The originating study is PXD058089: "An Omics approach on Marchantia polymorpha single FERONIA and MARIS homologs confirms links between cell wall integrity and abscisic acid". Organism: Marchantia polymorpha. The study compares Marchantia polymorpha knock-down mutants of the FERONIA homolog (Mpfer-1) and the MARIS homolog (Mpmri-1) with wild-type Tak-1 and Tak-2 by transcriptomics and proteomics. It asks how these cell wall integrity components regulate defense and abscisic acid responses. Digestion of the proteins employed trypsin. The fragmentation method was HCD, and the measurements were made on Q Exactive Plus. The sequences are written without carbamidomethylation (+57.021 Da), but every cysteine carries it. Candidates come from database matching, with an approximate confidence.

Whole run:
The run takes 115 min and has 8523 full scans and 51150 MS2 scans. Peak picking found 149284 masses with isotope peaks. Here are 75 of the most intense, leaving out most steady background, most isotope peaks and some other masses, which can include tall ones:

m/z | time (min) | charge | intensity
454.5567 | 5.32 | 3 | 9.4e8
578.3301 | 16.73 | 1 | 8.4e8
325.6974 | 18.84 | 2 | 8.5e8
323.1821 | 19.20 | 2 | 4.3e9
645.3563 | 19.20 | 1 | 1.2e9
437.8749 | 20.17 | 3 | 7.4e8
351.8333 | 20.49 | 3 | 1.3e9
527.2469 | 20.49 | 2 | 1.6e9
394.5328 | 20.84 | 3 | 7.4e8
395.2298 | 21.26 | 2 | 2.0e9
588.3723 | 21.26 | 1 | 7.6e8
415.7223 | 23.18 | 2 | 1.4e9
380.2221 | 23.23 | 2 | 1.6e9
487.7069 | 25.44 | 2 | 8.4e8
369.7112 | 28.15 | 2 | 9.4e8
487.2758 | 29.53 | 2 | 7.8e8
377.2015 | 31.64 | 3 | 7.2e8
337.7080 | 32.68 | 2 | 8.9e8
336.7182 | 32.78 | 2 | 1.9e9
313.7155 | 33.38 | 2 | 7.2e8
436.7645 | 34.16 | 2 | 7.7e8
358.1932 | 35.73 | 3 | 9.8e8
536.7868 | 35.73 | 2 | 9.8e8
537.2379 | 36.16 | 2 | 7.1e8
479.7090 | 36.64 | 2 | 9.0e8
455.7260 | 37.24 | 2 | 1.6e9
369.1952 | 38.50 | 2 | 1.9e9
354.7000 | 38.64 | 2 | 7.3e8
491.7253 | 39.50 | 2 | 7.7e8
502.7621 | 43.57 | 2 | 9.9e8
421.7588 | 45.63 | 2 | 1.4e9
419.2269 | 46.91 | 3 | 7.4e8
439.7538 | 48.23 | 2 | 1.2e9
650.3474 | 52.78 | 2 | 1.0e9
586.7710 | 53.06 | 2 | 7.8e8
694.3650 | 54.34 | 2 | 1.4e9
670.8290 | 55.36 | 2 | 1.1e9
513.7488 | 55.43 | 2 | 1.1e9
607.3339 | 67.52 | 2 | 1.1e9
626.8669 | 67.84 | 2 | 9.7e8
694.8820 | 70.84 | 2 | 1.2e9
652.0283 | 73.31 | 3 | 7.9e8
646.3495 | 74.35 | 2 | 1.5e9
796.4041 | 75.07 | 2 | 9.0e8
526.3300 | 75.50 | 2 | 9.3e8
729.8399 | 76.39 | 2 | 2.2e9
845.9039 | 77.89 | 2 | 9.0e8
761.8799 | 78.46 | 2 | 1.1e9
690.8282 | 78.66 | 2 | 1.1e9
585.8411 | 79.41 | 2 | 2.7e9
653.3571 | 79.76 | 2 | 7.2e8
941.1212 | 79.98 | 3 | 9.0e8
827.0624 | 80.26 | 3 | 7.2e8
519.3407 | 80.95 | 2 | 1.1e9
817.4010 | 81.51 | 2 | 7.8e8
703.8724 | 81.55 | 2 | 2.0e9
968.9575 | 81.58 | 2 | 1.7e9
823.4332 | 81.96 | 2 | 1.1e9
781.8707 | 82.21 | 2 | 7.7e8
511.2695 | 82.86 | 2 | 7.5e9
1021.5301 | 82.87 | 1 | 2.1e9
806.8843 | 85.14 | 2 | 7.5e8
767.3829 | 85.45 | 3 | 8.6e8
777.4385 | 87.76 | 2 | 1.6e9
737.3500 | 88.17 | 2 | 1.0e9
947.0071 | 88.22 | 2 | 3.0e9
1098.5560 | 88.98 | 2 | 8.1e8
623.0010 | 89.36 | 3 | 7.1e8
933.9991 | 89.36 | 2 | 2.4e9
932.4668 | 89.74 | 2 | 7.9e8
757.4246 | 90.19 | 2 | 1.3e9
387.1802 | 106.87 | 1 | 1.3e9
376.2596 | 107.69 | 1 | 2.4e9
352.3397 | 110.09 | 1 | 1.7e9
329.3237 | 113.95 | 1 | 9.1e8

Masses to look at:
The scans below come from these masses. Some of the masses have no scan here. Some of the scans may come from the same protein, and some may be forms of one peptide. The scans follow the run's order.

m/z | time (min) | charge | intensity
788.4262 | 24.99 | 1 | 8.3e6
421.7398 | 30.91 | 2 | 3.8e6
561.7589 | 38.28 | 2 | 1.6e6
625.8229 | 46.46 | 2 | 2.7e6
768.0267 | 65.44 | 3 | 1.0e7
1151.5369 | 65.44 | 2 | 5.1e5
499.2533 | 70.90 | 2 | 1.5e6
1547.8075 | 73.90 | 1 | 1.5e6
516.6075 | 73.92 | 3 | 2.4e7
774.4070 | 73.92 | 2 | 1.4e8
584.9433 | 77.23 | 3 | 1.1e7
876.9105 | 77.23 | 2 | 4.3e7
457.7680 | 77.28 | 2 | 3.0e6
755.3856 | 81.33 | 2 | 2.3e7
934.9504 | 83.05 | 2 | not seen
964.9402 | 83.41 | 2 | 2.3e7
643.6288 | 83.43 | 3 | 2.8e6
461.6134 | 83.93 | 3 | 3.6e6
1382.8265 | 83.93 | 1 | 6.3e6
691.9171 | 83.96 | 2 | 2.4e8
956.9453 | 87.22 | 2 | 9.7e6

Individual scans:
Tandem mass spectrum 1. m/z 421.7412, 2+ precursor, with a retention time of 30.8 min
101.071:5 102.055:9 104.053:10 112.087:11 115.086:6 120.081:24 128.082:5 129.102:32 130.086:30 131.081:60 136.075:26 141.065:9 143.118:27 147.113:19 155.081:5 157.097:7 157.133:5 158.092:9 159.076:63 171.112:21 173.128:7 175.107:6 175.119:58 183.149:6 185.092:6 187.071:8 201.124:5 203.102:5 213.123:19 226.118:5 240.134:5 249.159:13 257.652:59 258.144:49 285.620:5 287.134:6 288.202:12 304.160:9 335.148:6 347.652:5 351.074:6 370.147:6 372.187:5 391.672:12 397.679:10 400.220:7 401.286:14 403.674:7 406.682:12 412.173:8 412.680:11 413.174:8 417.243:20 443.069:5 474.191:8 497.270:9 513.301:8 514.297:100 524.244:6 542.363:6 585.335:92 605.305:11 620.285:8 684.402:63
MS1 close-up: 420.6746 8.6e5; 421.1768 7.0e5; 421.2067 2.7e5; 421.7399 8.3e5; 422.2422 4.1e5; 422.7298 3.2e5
Interpreted peaks: 175.12 -> y1+ +R; 304.16 -> y2+ +E; 417.24 -> y3+ +L; 514.30 -> y4+ +P; 257.65 -> y4++; 585.34 -> y5+ +A; 684.40 -> y6+ +V; 159.08 -> b2+ +SA; 258.14 -> b3+ +V; 158.09 -> y1-NH3+; 287.13 -> y2-NH3+; 400.22 -> y3-NH3+; 497.27 -> y4-NH3+; 141.07 -> b2-H2O+; 240.13 -> b3-H2O+; 131.08 -> a2+; 143.12 -> internal AV-CO; 171.11 -> internal AV; 102.06 -> E immonium; 112.09 -> R-NH3 immonium
Candidate sequences: {"SAVAPLER": "99%"}

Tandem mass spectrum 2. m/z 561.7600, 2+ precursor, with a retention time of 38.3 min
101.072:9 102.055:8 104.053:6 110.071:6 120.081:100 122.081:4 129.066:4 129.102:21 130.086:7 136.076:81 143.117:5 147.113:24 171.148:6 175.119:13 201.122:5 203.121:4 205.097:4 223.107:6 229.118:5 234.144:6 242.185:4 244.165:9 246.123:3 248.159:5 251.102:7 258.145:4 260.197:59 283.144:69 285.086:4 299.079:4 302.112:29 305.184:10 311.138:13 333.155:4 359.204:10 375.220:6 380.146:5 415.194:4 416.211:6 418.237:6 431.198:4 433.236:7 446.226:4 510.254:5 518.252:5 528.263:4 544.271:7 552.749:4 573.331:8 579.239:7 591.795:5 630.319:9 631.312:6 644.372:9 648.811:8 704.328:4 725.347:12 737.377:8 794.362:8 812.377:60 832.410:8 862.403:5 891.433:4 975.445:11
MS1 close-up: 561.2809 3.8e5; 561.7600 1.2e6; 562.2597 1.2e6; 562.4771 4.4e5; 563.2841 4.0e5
Interpreted peaks: 147.11 -> y1+ +K; 234.14 -> y2+ +S; 305.18 -> y3+ +A; 433.24 -> y4+ +Q; 725.35 -> y6+ +YE; 812.38 -> y7+ +S; 975.45 -> y8+ +Y; 311.14 -> b2+ +FY; 129.10 -> y1-H2O+; 130.09 -> y1-NH3+; 416.21 -> y4-NH3+; 544.27 -> y5-H2O+; 794.36 -> y7-H2O+; 283.14 -> a2+; 552.75 -> precursor-H2O++; 223.11 -> internal YS-CO; 251.10 -> internal YS; 380.15 -> internal SYE; 101.07 -> Q immonium; 102.06 -> E immonium; 120.08 -> F immonium; 136.08 -> Y immonium
Candidate sequences: {"FYSYEQASK": "99%"}

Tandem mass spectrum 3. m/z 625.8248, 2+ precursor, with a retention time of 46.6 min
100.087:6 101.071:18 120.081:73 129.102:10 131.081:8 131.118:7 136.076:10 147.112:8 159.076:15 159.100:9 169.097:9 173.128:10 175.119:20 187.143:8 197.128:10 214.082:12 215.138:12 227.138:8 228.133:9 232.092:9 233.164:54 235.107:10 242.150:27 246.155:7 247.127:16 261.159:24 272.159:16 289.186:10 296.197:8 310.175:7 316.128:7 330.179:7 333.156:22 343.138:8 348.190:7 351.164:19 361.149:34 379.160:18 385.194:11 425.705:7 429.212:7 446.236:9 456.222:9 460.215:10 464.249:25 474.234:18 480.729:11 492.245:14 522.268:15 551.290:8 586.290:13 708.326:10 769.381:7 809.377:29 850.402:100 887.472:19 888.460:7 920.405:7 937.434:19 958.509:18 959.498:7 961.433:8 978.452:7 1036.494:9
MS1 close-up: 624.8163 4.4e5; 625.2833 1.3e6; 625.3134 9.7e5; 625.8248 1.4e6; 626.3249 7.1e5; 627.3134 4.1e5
Interpreted peaks: 175.12 -> y1+ +R; 522.27 -> y4+ +SPY; 708.33 -> y6+ +AD; 809.38 -> y7+ +T; 937.43 -> y8+ +Q; 1036.49 -> y9+ +V; 215.14 -> b2+ +LT; 920.41 -> y8-NH3+; 460.22 -> y8-H2O++; 197.13 -> b2-H2O+; 296.20 -> b3-H2O+; 187.14 -> a2+; 101.07 -> Q immonium; 136.08 -> Y immonium
Candidate sequences: {"LTVQTADSPYR": "90%"}

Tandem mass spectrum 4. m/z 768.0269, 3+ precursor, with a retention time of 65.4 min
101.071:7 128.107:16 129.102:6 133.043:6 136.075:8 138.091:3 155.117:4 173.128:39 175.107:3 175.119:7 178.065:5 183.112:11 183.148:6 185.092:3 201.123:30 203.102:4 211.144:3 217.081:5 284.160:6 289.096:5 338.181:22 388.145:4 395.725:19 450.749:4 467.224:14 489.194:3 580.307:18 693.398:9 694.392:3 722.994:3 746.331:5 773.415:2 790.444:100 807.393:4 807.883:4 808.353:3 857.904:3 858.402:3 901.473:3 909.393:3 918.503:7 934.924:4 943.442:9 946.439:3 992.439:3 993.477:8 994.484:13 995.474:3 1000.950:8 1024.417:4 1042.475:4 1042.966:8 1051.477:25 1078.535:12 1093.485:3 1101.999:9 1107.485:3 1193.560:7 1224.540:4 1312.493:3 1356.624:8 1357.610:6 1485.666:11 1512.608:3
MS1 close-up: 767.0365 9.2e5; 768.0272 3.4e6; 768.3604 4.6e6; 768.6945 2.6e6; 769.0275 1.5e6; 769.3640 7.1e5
Interpreted peaks: 175.12 -> y1+ +R; 338.18 -> y2+ +Y; 467.22 -> y3+ +E; 580.31 -> y4+ +L; 693.40 -> y5+ +L; 790.44 -> y6+ +P; 395.73 -> y6++; 918.50 -> y7+ +Q; 1078.54 -> y8+ +C; 1193.56 -> y9+ +D; 1356.62 -> y10+ +Y; 1485.67 -> y11+ +E; 857.90 -> y13++ +TK; 943.44 -> y15++ +GN; 1000.95 -> y16++ +D; 1051.48 -> y17++ +T; 1102.00 -> y18++ +T; 201.12 -> b2+ +VT; 946.44 -> b9+; 1224.54 -> b11+ +YD; 773.42 -> y6-NH3+; 901.47 -> y7-NH3+; 450.75 -> y7-H2O++; 934.92 -> y15-NH3++; 992.44 -> y16-NH3++; 1042.48 -> y17-H2O++; 1042.97 -> y17-NH3++; 1093.49 -> y18-NH3++; 183.11 -> b2-H2O+; 284.16 -> b3-H2O+; 173.13 -> a2+; 175.11 -> internal TT-CO; 183.15 -> internal PL-CO; 185.09 -> internal TT-H2O; 203.10 -> internal TT; 211.14 -> internal PL; 217.08 -> internal TD; 289.10 -> internal CQ; 388.15 -> internal TDGN; 101.07 -> Q immonium; 133.04 -> C(cam) immonium; 136.08 -> Y immonium; 858.40 -> y13++ iso1
Candidate sequences: {"VTTDGNTKEYDCQPLLEYR": "99%"}

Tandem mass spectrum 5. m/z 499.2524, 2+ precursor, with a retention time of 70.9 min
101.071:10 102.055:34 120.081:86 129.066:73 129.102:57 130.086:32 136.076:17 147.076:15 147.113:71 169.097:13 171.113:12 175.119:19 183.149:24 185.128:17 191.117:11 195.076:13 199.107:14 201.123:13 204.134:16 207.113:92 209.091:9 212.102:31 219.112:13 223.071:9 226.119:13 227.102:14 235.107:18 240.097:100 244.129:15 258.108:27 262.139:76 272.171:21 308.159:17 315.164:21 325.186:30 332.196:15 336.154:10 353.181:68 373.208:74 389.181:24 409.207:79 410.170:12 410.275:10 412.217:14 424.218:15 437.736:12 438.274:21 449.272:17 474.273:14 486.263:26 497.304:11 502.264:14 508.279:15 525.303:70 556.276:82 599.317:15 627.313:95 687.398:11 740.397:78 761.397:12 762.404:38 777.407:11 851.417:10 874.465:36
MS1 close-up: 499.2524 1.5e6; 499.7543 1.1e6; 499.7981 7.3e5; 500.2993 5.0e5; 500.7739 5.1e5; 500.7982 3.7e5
Interpreted peaks: 147.11 -> y1+ +K; 262.14 -> y2+ +D; 409.21 -> y3+ +F; 556.28 -> y4+ +F; 627.31 -> y5+ +A; 740.40 -> y6+ +L; 258.11 -> b2+ +EQ; 129.10 -> y1-H2O+; 130.09 -> y1-NH3+; 244.13 -> y2-H2O+; 240.10 -> b2-H2O+; 353.18 -> b3-H2O+; 424.22 -> b4-H2O+; 102.06 -> a1+; 185.13 -> internal LA; 191.12 -> internal AF-CO; 219.11 -> internal AF; 332.20 -> internal LAF; 410.17 -> internal FFD; 101.07 -> Q immonium; 120.08 -> F immonium
Candidate sequences: {"EQLAFFDK": "99%"}
Probably co-isolated: DKAPLPPGSFIPEK [z=3] - 315.16 -> b3+; 373.21 -> y3+; 412.22 -> b4+; 525.30 -> b5+; 777.41 -> y7+; 874.47 -> y8+

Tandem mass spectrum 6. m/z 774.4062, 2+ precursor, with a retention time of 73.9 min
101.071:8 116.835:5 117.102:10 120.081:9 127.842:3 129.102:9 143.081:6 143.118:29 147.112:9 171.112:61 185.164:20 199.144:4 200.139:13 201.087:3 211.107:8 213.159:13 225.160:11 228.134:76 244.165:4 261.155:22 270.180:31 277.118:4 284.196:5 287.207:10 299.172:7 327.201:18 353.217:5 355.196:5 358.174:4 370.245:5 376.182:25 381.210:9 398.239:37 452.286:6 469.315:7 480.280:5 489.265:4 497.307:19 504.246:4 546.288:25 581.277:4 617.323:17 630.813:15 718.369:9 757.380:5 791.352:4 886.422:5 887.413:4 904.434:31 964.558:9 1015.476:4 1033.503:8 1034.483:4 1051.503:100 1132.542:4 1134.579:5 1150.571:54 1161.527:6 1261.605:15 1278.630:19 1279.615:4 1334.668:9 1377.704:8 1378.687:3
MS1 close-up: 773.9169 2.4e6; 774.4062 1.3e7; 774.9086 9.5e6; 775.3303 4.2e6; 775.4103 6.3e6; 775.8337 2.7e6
Interpreted peaks: 147.11 -> y1+ +K; 261.16 -> y2+ +N; 376.18 -> y3+ +D; 489.27 -> y4+ +I; 546.29 -> y5+ +G; 617.32 -> y6+ +A; 718.37 -> y7+ +T; 904.43 -> y9+ +EG; 1051.50 -> y10+ +F; 1150.57 -> y11+ +V; 1278.63 -> y12+ +Q; 1377.70 -> y13+ +V; 171.11 -> b2+ +AV; 270.18 -> b3+ +V; 398.24 -> b4+ +Q; 497.31 -> b5+ +V; 129.10 -> y1-H2O+; 358.17 -> y3-H2O+; 757.38 -> y8-H2O+; 886.42 -> y9-H2O+; 887.41 -> y9-NH3+; 1034.48 -> y10-NH3+; 1261.61 -> y12-NH3+; 630.81 -> y12-H2O++; 381.21 -> b4-NH3+; 480.28 -> b5-NH3+; 143.12 -> a2+; 370.25 -> a4+; 469.32 -> a5+; 199.14 -> internal VV; 200.14 -> internal VQ-CO; 228.13 -> internal VQ; 277.12 -> internal FE; 327.20 -> internal VVQ; 504.25 -> internal QVFE; 101.07 -> Q immonium; 120.08 -> F immonium
Candidate sequences: {"AVVQVFEGTAGIDNK": "99%"}

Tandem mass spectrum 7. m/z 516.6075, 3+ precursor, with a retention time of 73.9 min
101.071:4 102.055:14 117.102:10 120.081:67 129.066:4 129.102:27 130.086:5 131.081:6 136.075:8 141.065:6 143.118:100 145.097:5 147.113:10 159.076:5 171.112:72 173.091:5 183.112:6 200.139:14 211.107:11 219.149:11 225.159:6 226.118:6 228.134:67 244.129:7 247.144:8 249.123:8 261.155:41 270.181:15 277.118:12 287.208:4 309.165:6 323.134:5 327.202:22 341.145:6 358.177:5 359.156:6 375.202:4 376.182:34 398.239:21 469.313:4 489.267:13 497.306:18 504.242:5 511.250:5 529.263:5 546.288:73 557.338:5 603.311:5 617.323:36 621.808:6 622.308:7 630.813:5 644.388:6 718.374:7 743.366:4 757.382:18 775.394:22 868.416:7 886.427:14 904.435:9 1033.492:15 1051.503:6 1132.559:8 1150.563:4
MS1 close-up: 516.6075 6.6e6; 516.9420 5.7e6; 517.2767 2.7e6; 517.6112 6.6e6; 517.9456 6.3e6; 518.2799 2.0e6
The same neutral mass as scan 6, in a different charge state and at about the same time. Recurring here: scan 6's y3+, y4+, y5+, y6+, y7+, y9+, y10+ and y11+.
Interpreted peaks: 147.11 -> y1+ +K; 261.16 -> y2+ +N; 131.08 -> y2++; 376.18 -> y3+ +D; 489.27 -> y4+ +I; 546.29 -> y5+ +G; 617.32 -> y6+ +A; 309.17 -> y6++; 718.37 -> y7+ +T; 775.39 -> y8+ +G; 904.44 -> y9+ +E; 1051.50 -> y10+ +F; 1150.56 -> y11+ +V; 171.11 -> b2+ +AV; 270.18 -> b3+ +V; 398.24 -> b4+ +Q; 497.31 -> b5+ +V; 129.10 -> y1-H2O+; 130.09 -> y1-NH3+; 244.13 -> y2-NH3+; 359.16 -> y3-NH3+; 529.26 -> y5-NH3+; 757.38 -> y8-H2O+; 886.43 -> y9-H2O+; 1033.49 -> y10-H2O+; 1132.56 -> y11-H2O+; 630.81 -> y12-H2O++; 143.12 -> a2+; 469.31 -> a5+; 129.07 -> internal AG; 141.07 -> internal GT-H2O; 145.10 -> internal TA-CO; 159.08 -> internal GT; 173.09 -> internal TA; 200.14 -> internal VQ-CO; 219.15 -> internal VF-CO; 228.13 -> internal VQ; 247.14 -> internal VF; 249.12 -> internal FE-CO; 277.12 -> internal FE; 327.20 -> internal VVQ; 375.20 -> internal QVF; 504.24 -> internal QVFE; 101.07 -> Q immonium; 102.06 -> E immonium; 120.08 -> F immonium
Candidate sequences: {"AVVQVFEGTAGIDNK": "99%"}

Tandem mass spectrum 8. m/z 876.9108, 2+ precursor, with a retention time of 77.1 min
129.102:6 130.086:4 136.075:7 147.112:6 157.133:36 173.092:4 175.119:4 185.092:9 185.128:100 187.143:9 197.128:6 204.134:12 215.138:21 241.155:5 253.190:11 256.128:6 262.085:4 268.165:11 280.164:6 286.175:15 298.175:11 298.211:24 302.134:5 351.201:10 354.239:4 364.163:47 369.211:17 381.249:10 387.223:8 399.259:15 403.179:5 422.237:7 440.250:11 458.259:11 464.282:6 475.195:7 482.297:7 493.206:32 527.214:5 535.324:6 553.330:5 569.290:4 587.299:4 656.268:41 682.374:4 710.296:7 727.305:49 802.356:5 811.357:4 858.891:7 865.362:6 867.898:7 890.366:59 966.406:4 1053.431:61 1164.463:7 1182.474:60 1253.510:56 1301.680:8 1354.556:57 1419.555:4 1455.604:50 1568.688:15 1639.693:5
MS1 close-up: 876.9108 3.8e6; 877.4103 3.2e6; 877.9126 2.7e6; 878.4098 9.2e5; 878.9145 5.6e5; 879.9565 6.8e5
Interpreted peaks: 147.11 -> y1+ +K; 204.13 -> y2+ +G; 364.16 -> y3+ +C; 493.21 -> y4+ +E; 656.27 -> y5+ +Y; 727.31 -> y6+ +A; 890.37 -> y7+ +Y; 1053.43 -> y8+ +Y; 527.21 -> y8++; 1182.47 -> y9+ +E; 1253.51 -> y10+ +A; 1354.56 -> y11+ +T; 1455.60 -> y12+ +T; 1568.69 -> y13+ +L; 185.13 -> b2+ +IA; 298.21 -> b3+ +L; 399.26 -> b4+ +T; 129.10 -> y1-H2O+; 130.09 -> y1-NH3+; 475.20 -> y4-H2O+; 1164.46 -> y9-H2O+; 811.36 -> y14-H2O++; 381.25 -> b4-H2O+; 482.30 -> b5-H2O+; 553.33 -> b6-H2O+; 682.37 -> b7-H2O+; 157.13 -> a2+; 867.90 -> precursor-H2O++; 173.09 -> internal TA; 187.14 -> internal LT-CO; 197.13 -> internal LT-H2O; 215.14 -> internal LT; 268.17 -> internal ALT-H2O; 286.18 -> internal ALT; 302.13 -> internal TAE; 387.22 -> internal ALTT; 403.18 -> internal TTAE; 136.08 -> Y immonium
Candidate sequences: {"IALTTAEYYAYECGK": "99%"}

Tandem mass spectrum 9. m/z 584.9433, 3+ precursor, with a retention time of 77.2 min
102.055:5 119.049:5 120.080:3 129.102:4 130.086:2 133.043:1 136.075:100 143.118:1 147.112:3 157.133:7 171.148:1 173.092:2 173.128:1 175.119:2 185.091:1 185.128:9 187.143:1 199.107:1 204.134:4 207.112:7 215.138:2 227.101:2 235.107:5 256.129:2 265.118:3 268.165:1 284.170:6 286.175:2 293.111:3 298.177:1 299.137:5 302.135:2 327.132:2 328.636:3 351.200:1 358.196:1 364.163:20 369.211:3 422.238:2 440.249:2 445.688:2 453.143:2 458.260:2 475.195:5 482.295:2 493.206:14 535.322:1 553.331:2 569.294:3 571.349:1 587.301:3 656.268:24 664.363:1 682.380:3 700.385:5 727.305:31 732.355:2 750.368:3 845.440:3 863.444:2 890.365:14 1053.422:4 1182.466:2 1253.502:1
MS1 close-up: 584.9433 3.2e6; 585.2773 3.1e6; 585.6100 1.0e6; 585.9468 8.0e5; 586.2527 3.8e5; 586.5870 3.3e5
The same neutral mass as scan 8, at another charge and at about the same time. Shared peaks include scan 8's y3+, y4+, y5+, y6+, y7+, y8+, y9+ and y10+.
Interpreted peaks: 147.11 -> y1+ +K; 204.13 -> y2+ +G; 364.16 -> y3+ +C; 493.21 -> y4+ +E; 656.27 -> y5+ +Y; 328.64 -> y5++; 727.31 -> y6+ +A; 890.37 -> y7+ +Y; 445.69 -> y7++; 1053.42 -> y8+ +Y; 1182.47 -> y9+ +E; 1253.50 -> y10+ +A; 185.13 -> b2+ +IA; 571.35 -> b6+; 700.39 -> b7+ +E; 863.44 -> b8+ +Y; 129.10 -> y1-H2O+; 130.09 -> y1-NH3+; 475.20 -> y4-H2O+; 482.30 -> b5-H2O+; 553.33 -> b6-H2O+; 682.38 -> b7-H2O+; 845.44 -> b8-H2O+; 157.13 -> a2+; 173.09 -> internal TA; 187.14 -> internal LT-CO; 207.11 -> internal YA-CO; 215.14 -> internal LT; 235.11 -> internal YA; 265.12 -> internal EY-CO; 268.17 -> internal ALT-H2O; 286.18 -> internal ALT; 293.11 -> internal EY; 299.14 -> internal YY-CO; 302.14 -> internal TAE; 327.13 -> internal YY; 453.14 -> internal YEC; 102.06 -> E immonium; 133.04 -> C(cam) immonium; 136.08 -> Y immonium
Candidate sequences: {"IALTTAEYYAYECGK": "98%"}

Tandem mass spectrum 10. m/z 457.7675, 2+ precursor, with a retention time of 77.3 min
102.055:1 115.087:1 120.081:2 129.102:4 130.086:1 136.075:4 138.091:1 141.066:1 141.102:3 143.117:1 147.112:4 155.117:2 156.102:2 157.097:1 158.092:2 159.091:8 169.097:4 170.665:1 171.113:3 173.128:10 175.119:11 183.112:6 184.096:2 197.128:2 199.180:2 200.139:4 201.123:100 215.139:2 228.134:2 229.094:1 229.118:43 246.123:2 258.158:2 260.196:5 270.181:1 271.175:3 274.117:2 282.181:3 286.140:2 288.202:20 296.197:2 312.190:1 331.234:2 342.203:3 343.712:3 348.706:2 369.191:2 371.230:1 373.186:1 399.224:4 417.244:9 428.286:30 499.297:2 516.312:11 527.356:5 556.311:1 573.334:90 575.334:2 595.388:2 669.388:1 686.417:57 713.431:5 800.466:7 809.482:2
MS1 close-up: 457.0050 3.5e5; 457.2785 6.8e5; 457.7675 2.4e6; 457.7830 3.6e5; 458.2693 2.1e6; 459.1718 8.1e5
Interpreted peaks: 175.12 -> y1+ +R; 288.20 -> y2+ +I; 417.24 -> y3+ +E; 516.31 -> y4+ +V; 573.33 -> y5+ +G; 686.42 -> y6+ +L; 343.71 -> y6++; 229.12 -> b2+ +DL; 342.20 -> b3+ +L; 399.22 -> b4+ +G; 158.09 -> y1-NH3+; 271.18 -> y2-NH3+; 556.31 -> y5-NH3+; 669.39 -> y6-NH3+; 201.12 -> a2+; 371.23 -> a4+; 129.10 -> internal GV-CO; 143.12 -> internal LG-CO; 157.10 -> internal GV; 171.11 -> internal LG; 270.18 -> internal LGV; 286.14 -> internal GVE; 102.06 -> E immonium
Candidate sequences: {"DLLGVEIR": "99%"}

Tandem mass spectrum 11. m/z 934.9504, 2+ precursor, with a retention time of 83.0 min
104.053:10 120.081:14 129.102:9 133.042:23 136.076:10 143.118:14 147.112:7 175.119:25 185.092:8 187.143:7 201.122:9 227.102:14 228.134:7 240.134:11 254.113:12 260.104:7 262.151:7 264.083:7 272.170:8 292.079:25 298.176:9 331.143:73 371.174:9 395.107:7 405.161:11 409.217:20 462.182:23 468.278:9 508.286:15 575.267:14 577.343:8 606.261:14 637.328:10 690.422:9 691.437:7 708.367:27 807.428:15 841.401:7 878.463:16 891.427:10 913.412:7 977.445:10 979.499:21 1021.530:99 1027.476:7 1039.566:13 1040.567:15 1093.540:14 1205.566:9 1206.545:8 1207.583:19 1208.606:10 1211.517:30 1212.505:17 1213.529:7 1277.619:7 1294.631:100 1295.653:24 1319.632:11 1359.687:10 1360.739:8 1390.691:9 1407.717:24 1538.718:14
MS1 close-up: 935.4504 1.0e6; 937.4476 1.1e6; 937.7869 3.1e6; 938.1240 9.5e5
Interpreted peaks: 175.12 -> y1+ +R; 262.15 -> y2+ +S; 409.22 -> y3+ +F; 508.29 -> y4+ +V; 637.33 -> y5+ +E; 708.37 -> y6+ +A; 807.43 -> y7+ +V; 878.46 -> y8+ +A; 1207.58 -> y11+ +NNT; 1294.63 -> y12+ +S; 1407.72 -> y13+ +I; 331.14 -> b3+ +AVC; 462.18 -> b4+ +M; 575.27 -> b5+ +I; 1277.62 -> y12-NH3+; 1390.69 -> y13-NH3+; 143.12 -> a2+; 201.12 -> internal IS; 260.10 -> internal VC; 264.08 -> internal CM-CO; 292.08 -> internal CM; 405.16 -> internal CMI; 104.05 -> M immonium; 120.08 -> F immonium; 133.04 -> C(cam) immonium
Candidate sequences: {"AVCMISNNTAVAEVFSR": "99%"}

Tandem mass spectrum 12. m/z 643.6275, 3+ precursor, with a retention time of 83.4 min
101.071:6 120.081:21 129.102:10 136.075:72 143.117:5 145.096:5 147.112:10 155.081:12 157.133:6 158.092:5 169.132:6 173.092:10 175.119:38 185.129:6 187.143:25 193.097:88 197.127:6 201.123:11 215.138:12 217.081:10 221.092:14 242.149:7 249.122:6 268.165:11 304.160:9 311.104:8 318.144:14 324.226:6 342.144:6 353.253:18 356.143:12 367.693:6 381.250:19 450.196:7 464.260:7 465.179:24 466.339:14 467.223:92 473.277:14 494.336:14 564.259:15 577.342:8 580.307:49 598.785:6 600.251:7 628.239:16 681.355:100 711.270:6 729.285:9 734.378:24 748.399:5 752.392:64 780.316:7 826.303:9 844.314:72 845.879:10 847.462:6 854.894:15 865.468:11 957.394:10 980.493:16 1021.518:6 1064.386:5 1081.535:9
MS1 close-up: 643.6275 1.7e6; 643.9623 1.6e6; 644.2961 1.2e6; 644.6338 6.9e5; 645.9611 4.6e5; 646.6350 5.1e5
Interpreted peaks: 175.12 -> y1+ +R; 304.16 -> y2+ +E; 467.22 -> y3+ +Y; 580.31 -> y4+ +I; 681.36 -> y5+ +T; 752.39 -> y6+ +A; 865.47 -> y7+ +L; 980.49 -> y8+ +D; 1081.54 -> y9+ +T; 854.89 -> y14++; 221.09 -> b2+ +GY; 318.14 -> b3+ +P; 1064.39 -> b9+; 158.09 -> y1-NH3+; 450.20 -> y3-NH3+; 734.38 -> y6-H2O+; 367.69 -> y6-H2O++; 847.46 -> y7-H2O+; 845.88 -> y14-H2O++; 193.10 -> a2+; 145.10 -> internal AT-CO; 155.08 -> internal PG; 157.13 -> internal LA-CO; 173.09 -> internal AT; 185.13 -> internal LA; 187.14 -> internal TI-CO; 197.13 -> internal TI-H2O; 215.14 -> internal TI; 217.08 -> internal TD; 311.10 -> internal YM[Oxidation]; 465.18 -> internal PGYM[Oxidation]; 628.24 -> internal PGYM[Oxidation]Y; 729.29 -> internal PGYM[Oxidation]YT; 136.08 -> Y immonium
Candidate sequences: {"GYPGYM[Oxidation]YTDLATIYER": "99%"}

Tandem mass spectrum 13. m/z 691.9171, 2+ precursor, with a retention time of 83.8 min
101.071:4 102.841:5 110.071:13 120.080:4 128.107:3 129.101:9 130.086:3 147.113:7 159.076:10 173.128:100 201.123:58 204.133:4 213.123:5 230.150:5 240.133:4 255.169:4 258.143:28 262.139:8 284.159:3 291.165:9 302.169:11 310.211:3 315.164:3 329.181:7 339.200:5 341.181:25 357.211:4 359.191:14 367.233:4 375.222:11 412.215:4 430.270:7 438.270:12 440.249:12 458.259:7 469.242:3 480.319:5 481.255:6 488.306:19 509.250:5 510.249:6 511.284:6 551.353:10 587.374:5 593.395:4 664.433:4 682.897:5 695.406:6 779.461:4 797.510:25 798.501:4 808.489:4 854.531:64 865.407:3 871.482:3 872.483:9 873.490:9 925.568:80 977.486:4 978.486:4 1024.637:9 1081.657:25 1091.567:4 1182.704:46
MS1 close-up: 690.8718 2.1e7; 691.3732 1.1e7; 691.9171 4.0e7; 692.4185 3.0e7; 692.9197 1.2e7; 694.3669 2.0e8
Interpreted peaks: 147.11 -> y1+ +K; 262.14 -> y2+ +D; 375.22 -> y3+ +L; 488.31 -> y4+ +I; 587.37 -> y5+ +V; 797.51 -> y7+ +PL; 854.53 -> y8+ +G; 925.57 -> y9+ +A; 1024.64 -> y10+ +V; 1081.66 -> y11+ +G; 1182.70 -> y12+ +T; 201.12 -> b2+ +TV; 302.17 -> b3+ +T; 359.19 -> b4+ +G; 458.26 -> b5+ +V; 129.10 -> y1-H2O+; 130.09 -> y1-NH3+; 357.21 -> y3-H2O+; 284.16 -> b3-H2O+; 341.18 -> b4-H2O+; 440.25 -> b5-H2O+; 511.28 -> b6-H2O+; 173.13 -> a2+; 159.08 -> internal TG; 240.13 -> internal VTG-H2O; 258.14 -> internal VTG; 310.21 -> internal PLV; 329.18 -> internal TGVA; 339.20 -> internal AGPL; 367.23 -> internal GPLV
Candidate sequences: {"TVTGVAGPLVILDK": "99%"}

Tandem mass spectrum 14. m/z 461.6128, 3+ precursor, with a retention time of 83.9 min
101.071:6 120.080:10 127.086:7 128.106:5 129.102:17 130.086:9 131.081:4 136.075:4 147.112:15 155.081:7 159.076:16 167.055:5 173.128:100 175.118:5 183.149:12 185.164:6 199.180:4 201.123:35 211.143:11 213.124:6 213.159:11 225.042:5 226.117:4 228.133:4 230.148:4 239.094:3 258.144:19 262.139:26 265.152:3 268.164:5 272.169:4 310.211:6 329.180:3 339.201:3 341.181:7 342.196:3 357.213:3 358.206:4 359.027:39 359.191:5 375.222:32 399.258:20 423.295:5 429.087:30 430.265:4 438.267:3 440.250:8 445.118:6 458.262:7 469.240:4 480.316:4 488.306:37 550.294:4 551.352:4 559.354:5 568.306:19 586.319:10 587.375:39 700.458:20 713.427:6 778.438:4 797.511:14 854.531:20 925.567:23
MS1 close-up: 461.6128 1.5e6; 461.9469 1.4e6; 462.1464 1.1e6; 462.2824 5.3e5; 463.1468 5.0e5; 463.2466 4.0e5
Same neutral mass as scan 13, in a different charge state and at about the same time. Recurring here: that scan's y1+, y2+, y3+, y4+, y5+, y7+, y8+ and y9+.
Interpreted peaks: 147.11 -> y1+ +K; 262.14 -> y2+ +D; 375.22 -> y3+ +L; 488.31 -> y4+ +I; 587.38 -> y5+ +V; 700.46 -> y6+ +L; 797.51 -> y7+ +P; 399.26 -> y7++; 854.53 -> y8+ +G; 925.57 -> y9+ +A; 201.12 -> b2+ +TV; 359.19 -> b4+ +TG; 458.26 -> b5+ +V; 586.32 -> b7+ +AG; 129.10 -> y1-H2O+; 130.09 -> y1-NH3+; 357.21 -> y3-H2O+; 341.18 -> b4-H2O+; 440.25 -> b5-H2O+; 568.31 -> b7-H2O+; 778.44 -> b9-H2O+; 173.13 -> a2+; 430.27 -> a5+; 127.09 -> internal GP-CO; 131.08 -> internal TG-CO; 155.08 -> internal GP; 159.08 -> internal TG; 183.15 -> internal PL-CO; 185.16 -> internal LV-CO; 211.14 -> internal PL; 213.16 -> internal LV; 226.12 -> internal AGP; 228.13 -> internal GVA; 258.14 -> internal VTG; 268.16 -> internal GPL; 310.21 -> internal PLV; 329.18 -> internal TGVA; 339.20 -> internal AGPL; 423.30 -> internal PLVI
Candidate sequences: {"TVTGVAGPLVILDK": "99%"}

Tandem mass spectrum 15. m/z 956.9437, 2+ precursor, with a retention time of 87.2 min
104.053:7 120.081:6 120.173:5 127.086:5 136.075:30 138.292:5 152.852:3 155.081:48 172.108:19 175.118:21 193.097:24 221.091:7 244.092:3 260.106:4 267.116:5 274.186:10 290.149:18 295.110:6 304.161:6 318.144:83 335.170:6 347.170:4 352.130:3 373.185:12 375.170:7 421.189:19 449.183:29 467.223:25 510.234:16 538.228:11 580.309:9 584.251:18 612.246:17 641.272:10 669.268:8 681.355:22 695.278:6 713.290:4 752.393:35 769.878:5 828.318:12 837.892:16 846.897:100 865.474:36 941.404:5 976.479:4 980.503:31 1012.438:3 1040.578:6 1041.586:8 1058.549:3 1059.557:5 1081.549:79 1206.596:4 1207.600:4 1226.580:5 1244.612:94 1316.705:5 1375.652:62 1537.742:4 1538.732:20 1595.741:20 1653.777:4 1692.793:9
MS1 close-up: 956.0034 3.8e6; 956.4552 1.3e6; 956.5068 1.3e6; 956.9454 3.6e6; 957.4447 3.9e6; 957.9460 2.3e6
Against scan 12, this peptide measures about 15.99 Da lighter. Shared peaks include scan 12's y2+, y3+, y4+, y5+, y6+, y7+, y8+ and y9+. Shifted by that mass, divided by the ion's charge: scan 12's y14++ to 846.90.
Interpreted peaks: 175.12 -> y1+ +R; 304.16 -> y2+ +E; 467.22 -> y3+ +Y; 580.31 -> y4+ +I; 681.36 -> y5+ +T; 752.39 -> y6+ +A; 865.47 -> y7+ +L; 980.50 -> y8+ +D; 1081.55 -> y9+ +T; 1244.61 -> y10+ +Y; 1375.65 -> y11+ +M; 1595.74 -> y13+ +GY; 1692.79 -> y14+ +P; 846.90 -> y14++; 221.09 -> b2+ +GY; 318.14 -> b3+ +P; 375.17 -> b4+ +G; 538.23 -> b5+ +Y; 669.27 -> b6+ +M; 837.89 -> y14-H2O++; 193.10 -> a2+; 290.15 -> a3+; 347.17 -> a4+; 510.23 -> a5+; 641.27 -> a6+; 127.09 -> internal PG-CO; 155.08 -> internal PG; 267.12 -> internal YM-CO; 295.11 -> internal YM; 352.13 -> internal GYM; 449.18 -> internal PGYM; 612.25 -> internal PGYMY; 713.29 -> internal PGYMYT; 104.05 -> M immonium; 136.08 -> Y immonium
Candidate sequences: {"GYPGYMYTDLATIYER": "99%"}

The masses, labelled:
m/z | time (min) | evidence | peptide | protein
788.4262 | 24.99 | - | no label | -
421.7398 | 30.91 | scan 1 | SAVAPLER | Mitochondrial adenine nucleotide transporter ADNT1 (A0A176W406)
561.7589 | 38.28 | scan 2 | FYSYEQASK | Mitochondrial adenine nucleotide transporter ADNT1 (A0A176W406)
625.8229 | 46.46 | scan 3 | LTVQTADSPYR | Mitochondrial adenine nucleotide transporter ADNT1 (A0A176W406)
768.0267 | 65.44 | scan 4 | VTTDGNTKEYDCQPLLEYR | Vacuolar proton pump subunit B (A0AAF6BH44)
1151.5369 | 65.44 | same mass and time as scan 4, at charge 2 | VTTDGNTKEYDCQPLLEYR | Vacuolar proton pump subunit B (A0AAF6BH44)
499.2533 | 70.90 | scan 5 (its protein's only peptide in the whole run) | EQLAFFDK | Histone deacetylase interacting domain-containing protein (A0AAF6AWV3) (rests on one peptide)
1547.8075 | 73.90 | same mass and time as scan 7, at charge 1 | AVVQVFEGTAGIDNK | Vacuolar proton pump subunit B (A0AAF6BH44)
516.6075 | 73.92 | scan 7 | AVVQVFEGTAGIDNK | Vacuolar proton pump subunit B (A0AAF6BH44)
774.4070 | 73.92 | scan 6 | AVVQVFEGTAGIDNK | Vacuolar proton pump subunit B (A0AAF6BH44)
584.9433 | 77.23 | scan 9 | IALTTAEYYAYECGK | Vacuolar proton pump subunit B (A0AAF6BH44)
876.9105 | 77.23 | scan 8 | IALTTAEYYAYECGK | Vacuolar proton pump subunit B (A0AAF6BH44)
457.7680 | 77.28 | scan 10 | DLLGVEIR | Mitochondrial adenine nucleotide transporter ADNT1 (A0A176W406)
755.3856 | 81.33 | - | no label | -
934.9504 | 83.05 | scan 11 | AVCMISNNTAVAEVFSR | Tubulin alpha chain (A0AAF6B4W7)
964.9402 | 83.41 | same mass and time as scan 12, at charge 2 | GYPGYM[Oxidation]YTDLATIYER | Vacuolar proton pump subunit B (A0AAF6BH44)
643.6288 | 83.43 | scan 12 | GYPGYM[Oxidation]YTDLATIYER | Vacuolar proton pump subunit B (A0AAF6BH44)
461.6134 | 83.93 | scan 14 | TVTGVAGPLVILDK | Vacuolar proton pump subunit B (A0AAF6BH44)
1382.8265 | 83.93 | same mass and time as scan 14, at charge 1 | TVTGVAGPLVILDK | Vacuolar proton pump subunit B (A0AAF6BH44)
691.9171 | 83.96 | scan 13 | TVTGVAGPLVILDK | Vacuolar proton pump subunit B (A0AAF6BH44)
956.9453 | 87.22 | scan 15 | GYPGYMYTDLATIYER | Vacuolar proton pump subunit B (A0AAF6BH44)

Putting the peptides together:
- Scans 1, 2, 3 and 10: 4 peptides of Mitochondrial adenine nucleotide transporter ADNT1 (AXG93_4009s1150, A0A176W406). These scans cover residues 379-386, 439-447, 494-504 and 667-674 of its 677 residues.
- Scans 4, 6, 7, 8, 9, 12, 13, 14 and 15: 5 peptides of Vacuolar proton pump subunit B (Mp_5g10970, A0AAF6BH44). These scans cover residues 2-34, 66-80, 254-268 and 299-314 of its 487 residues.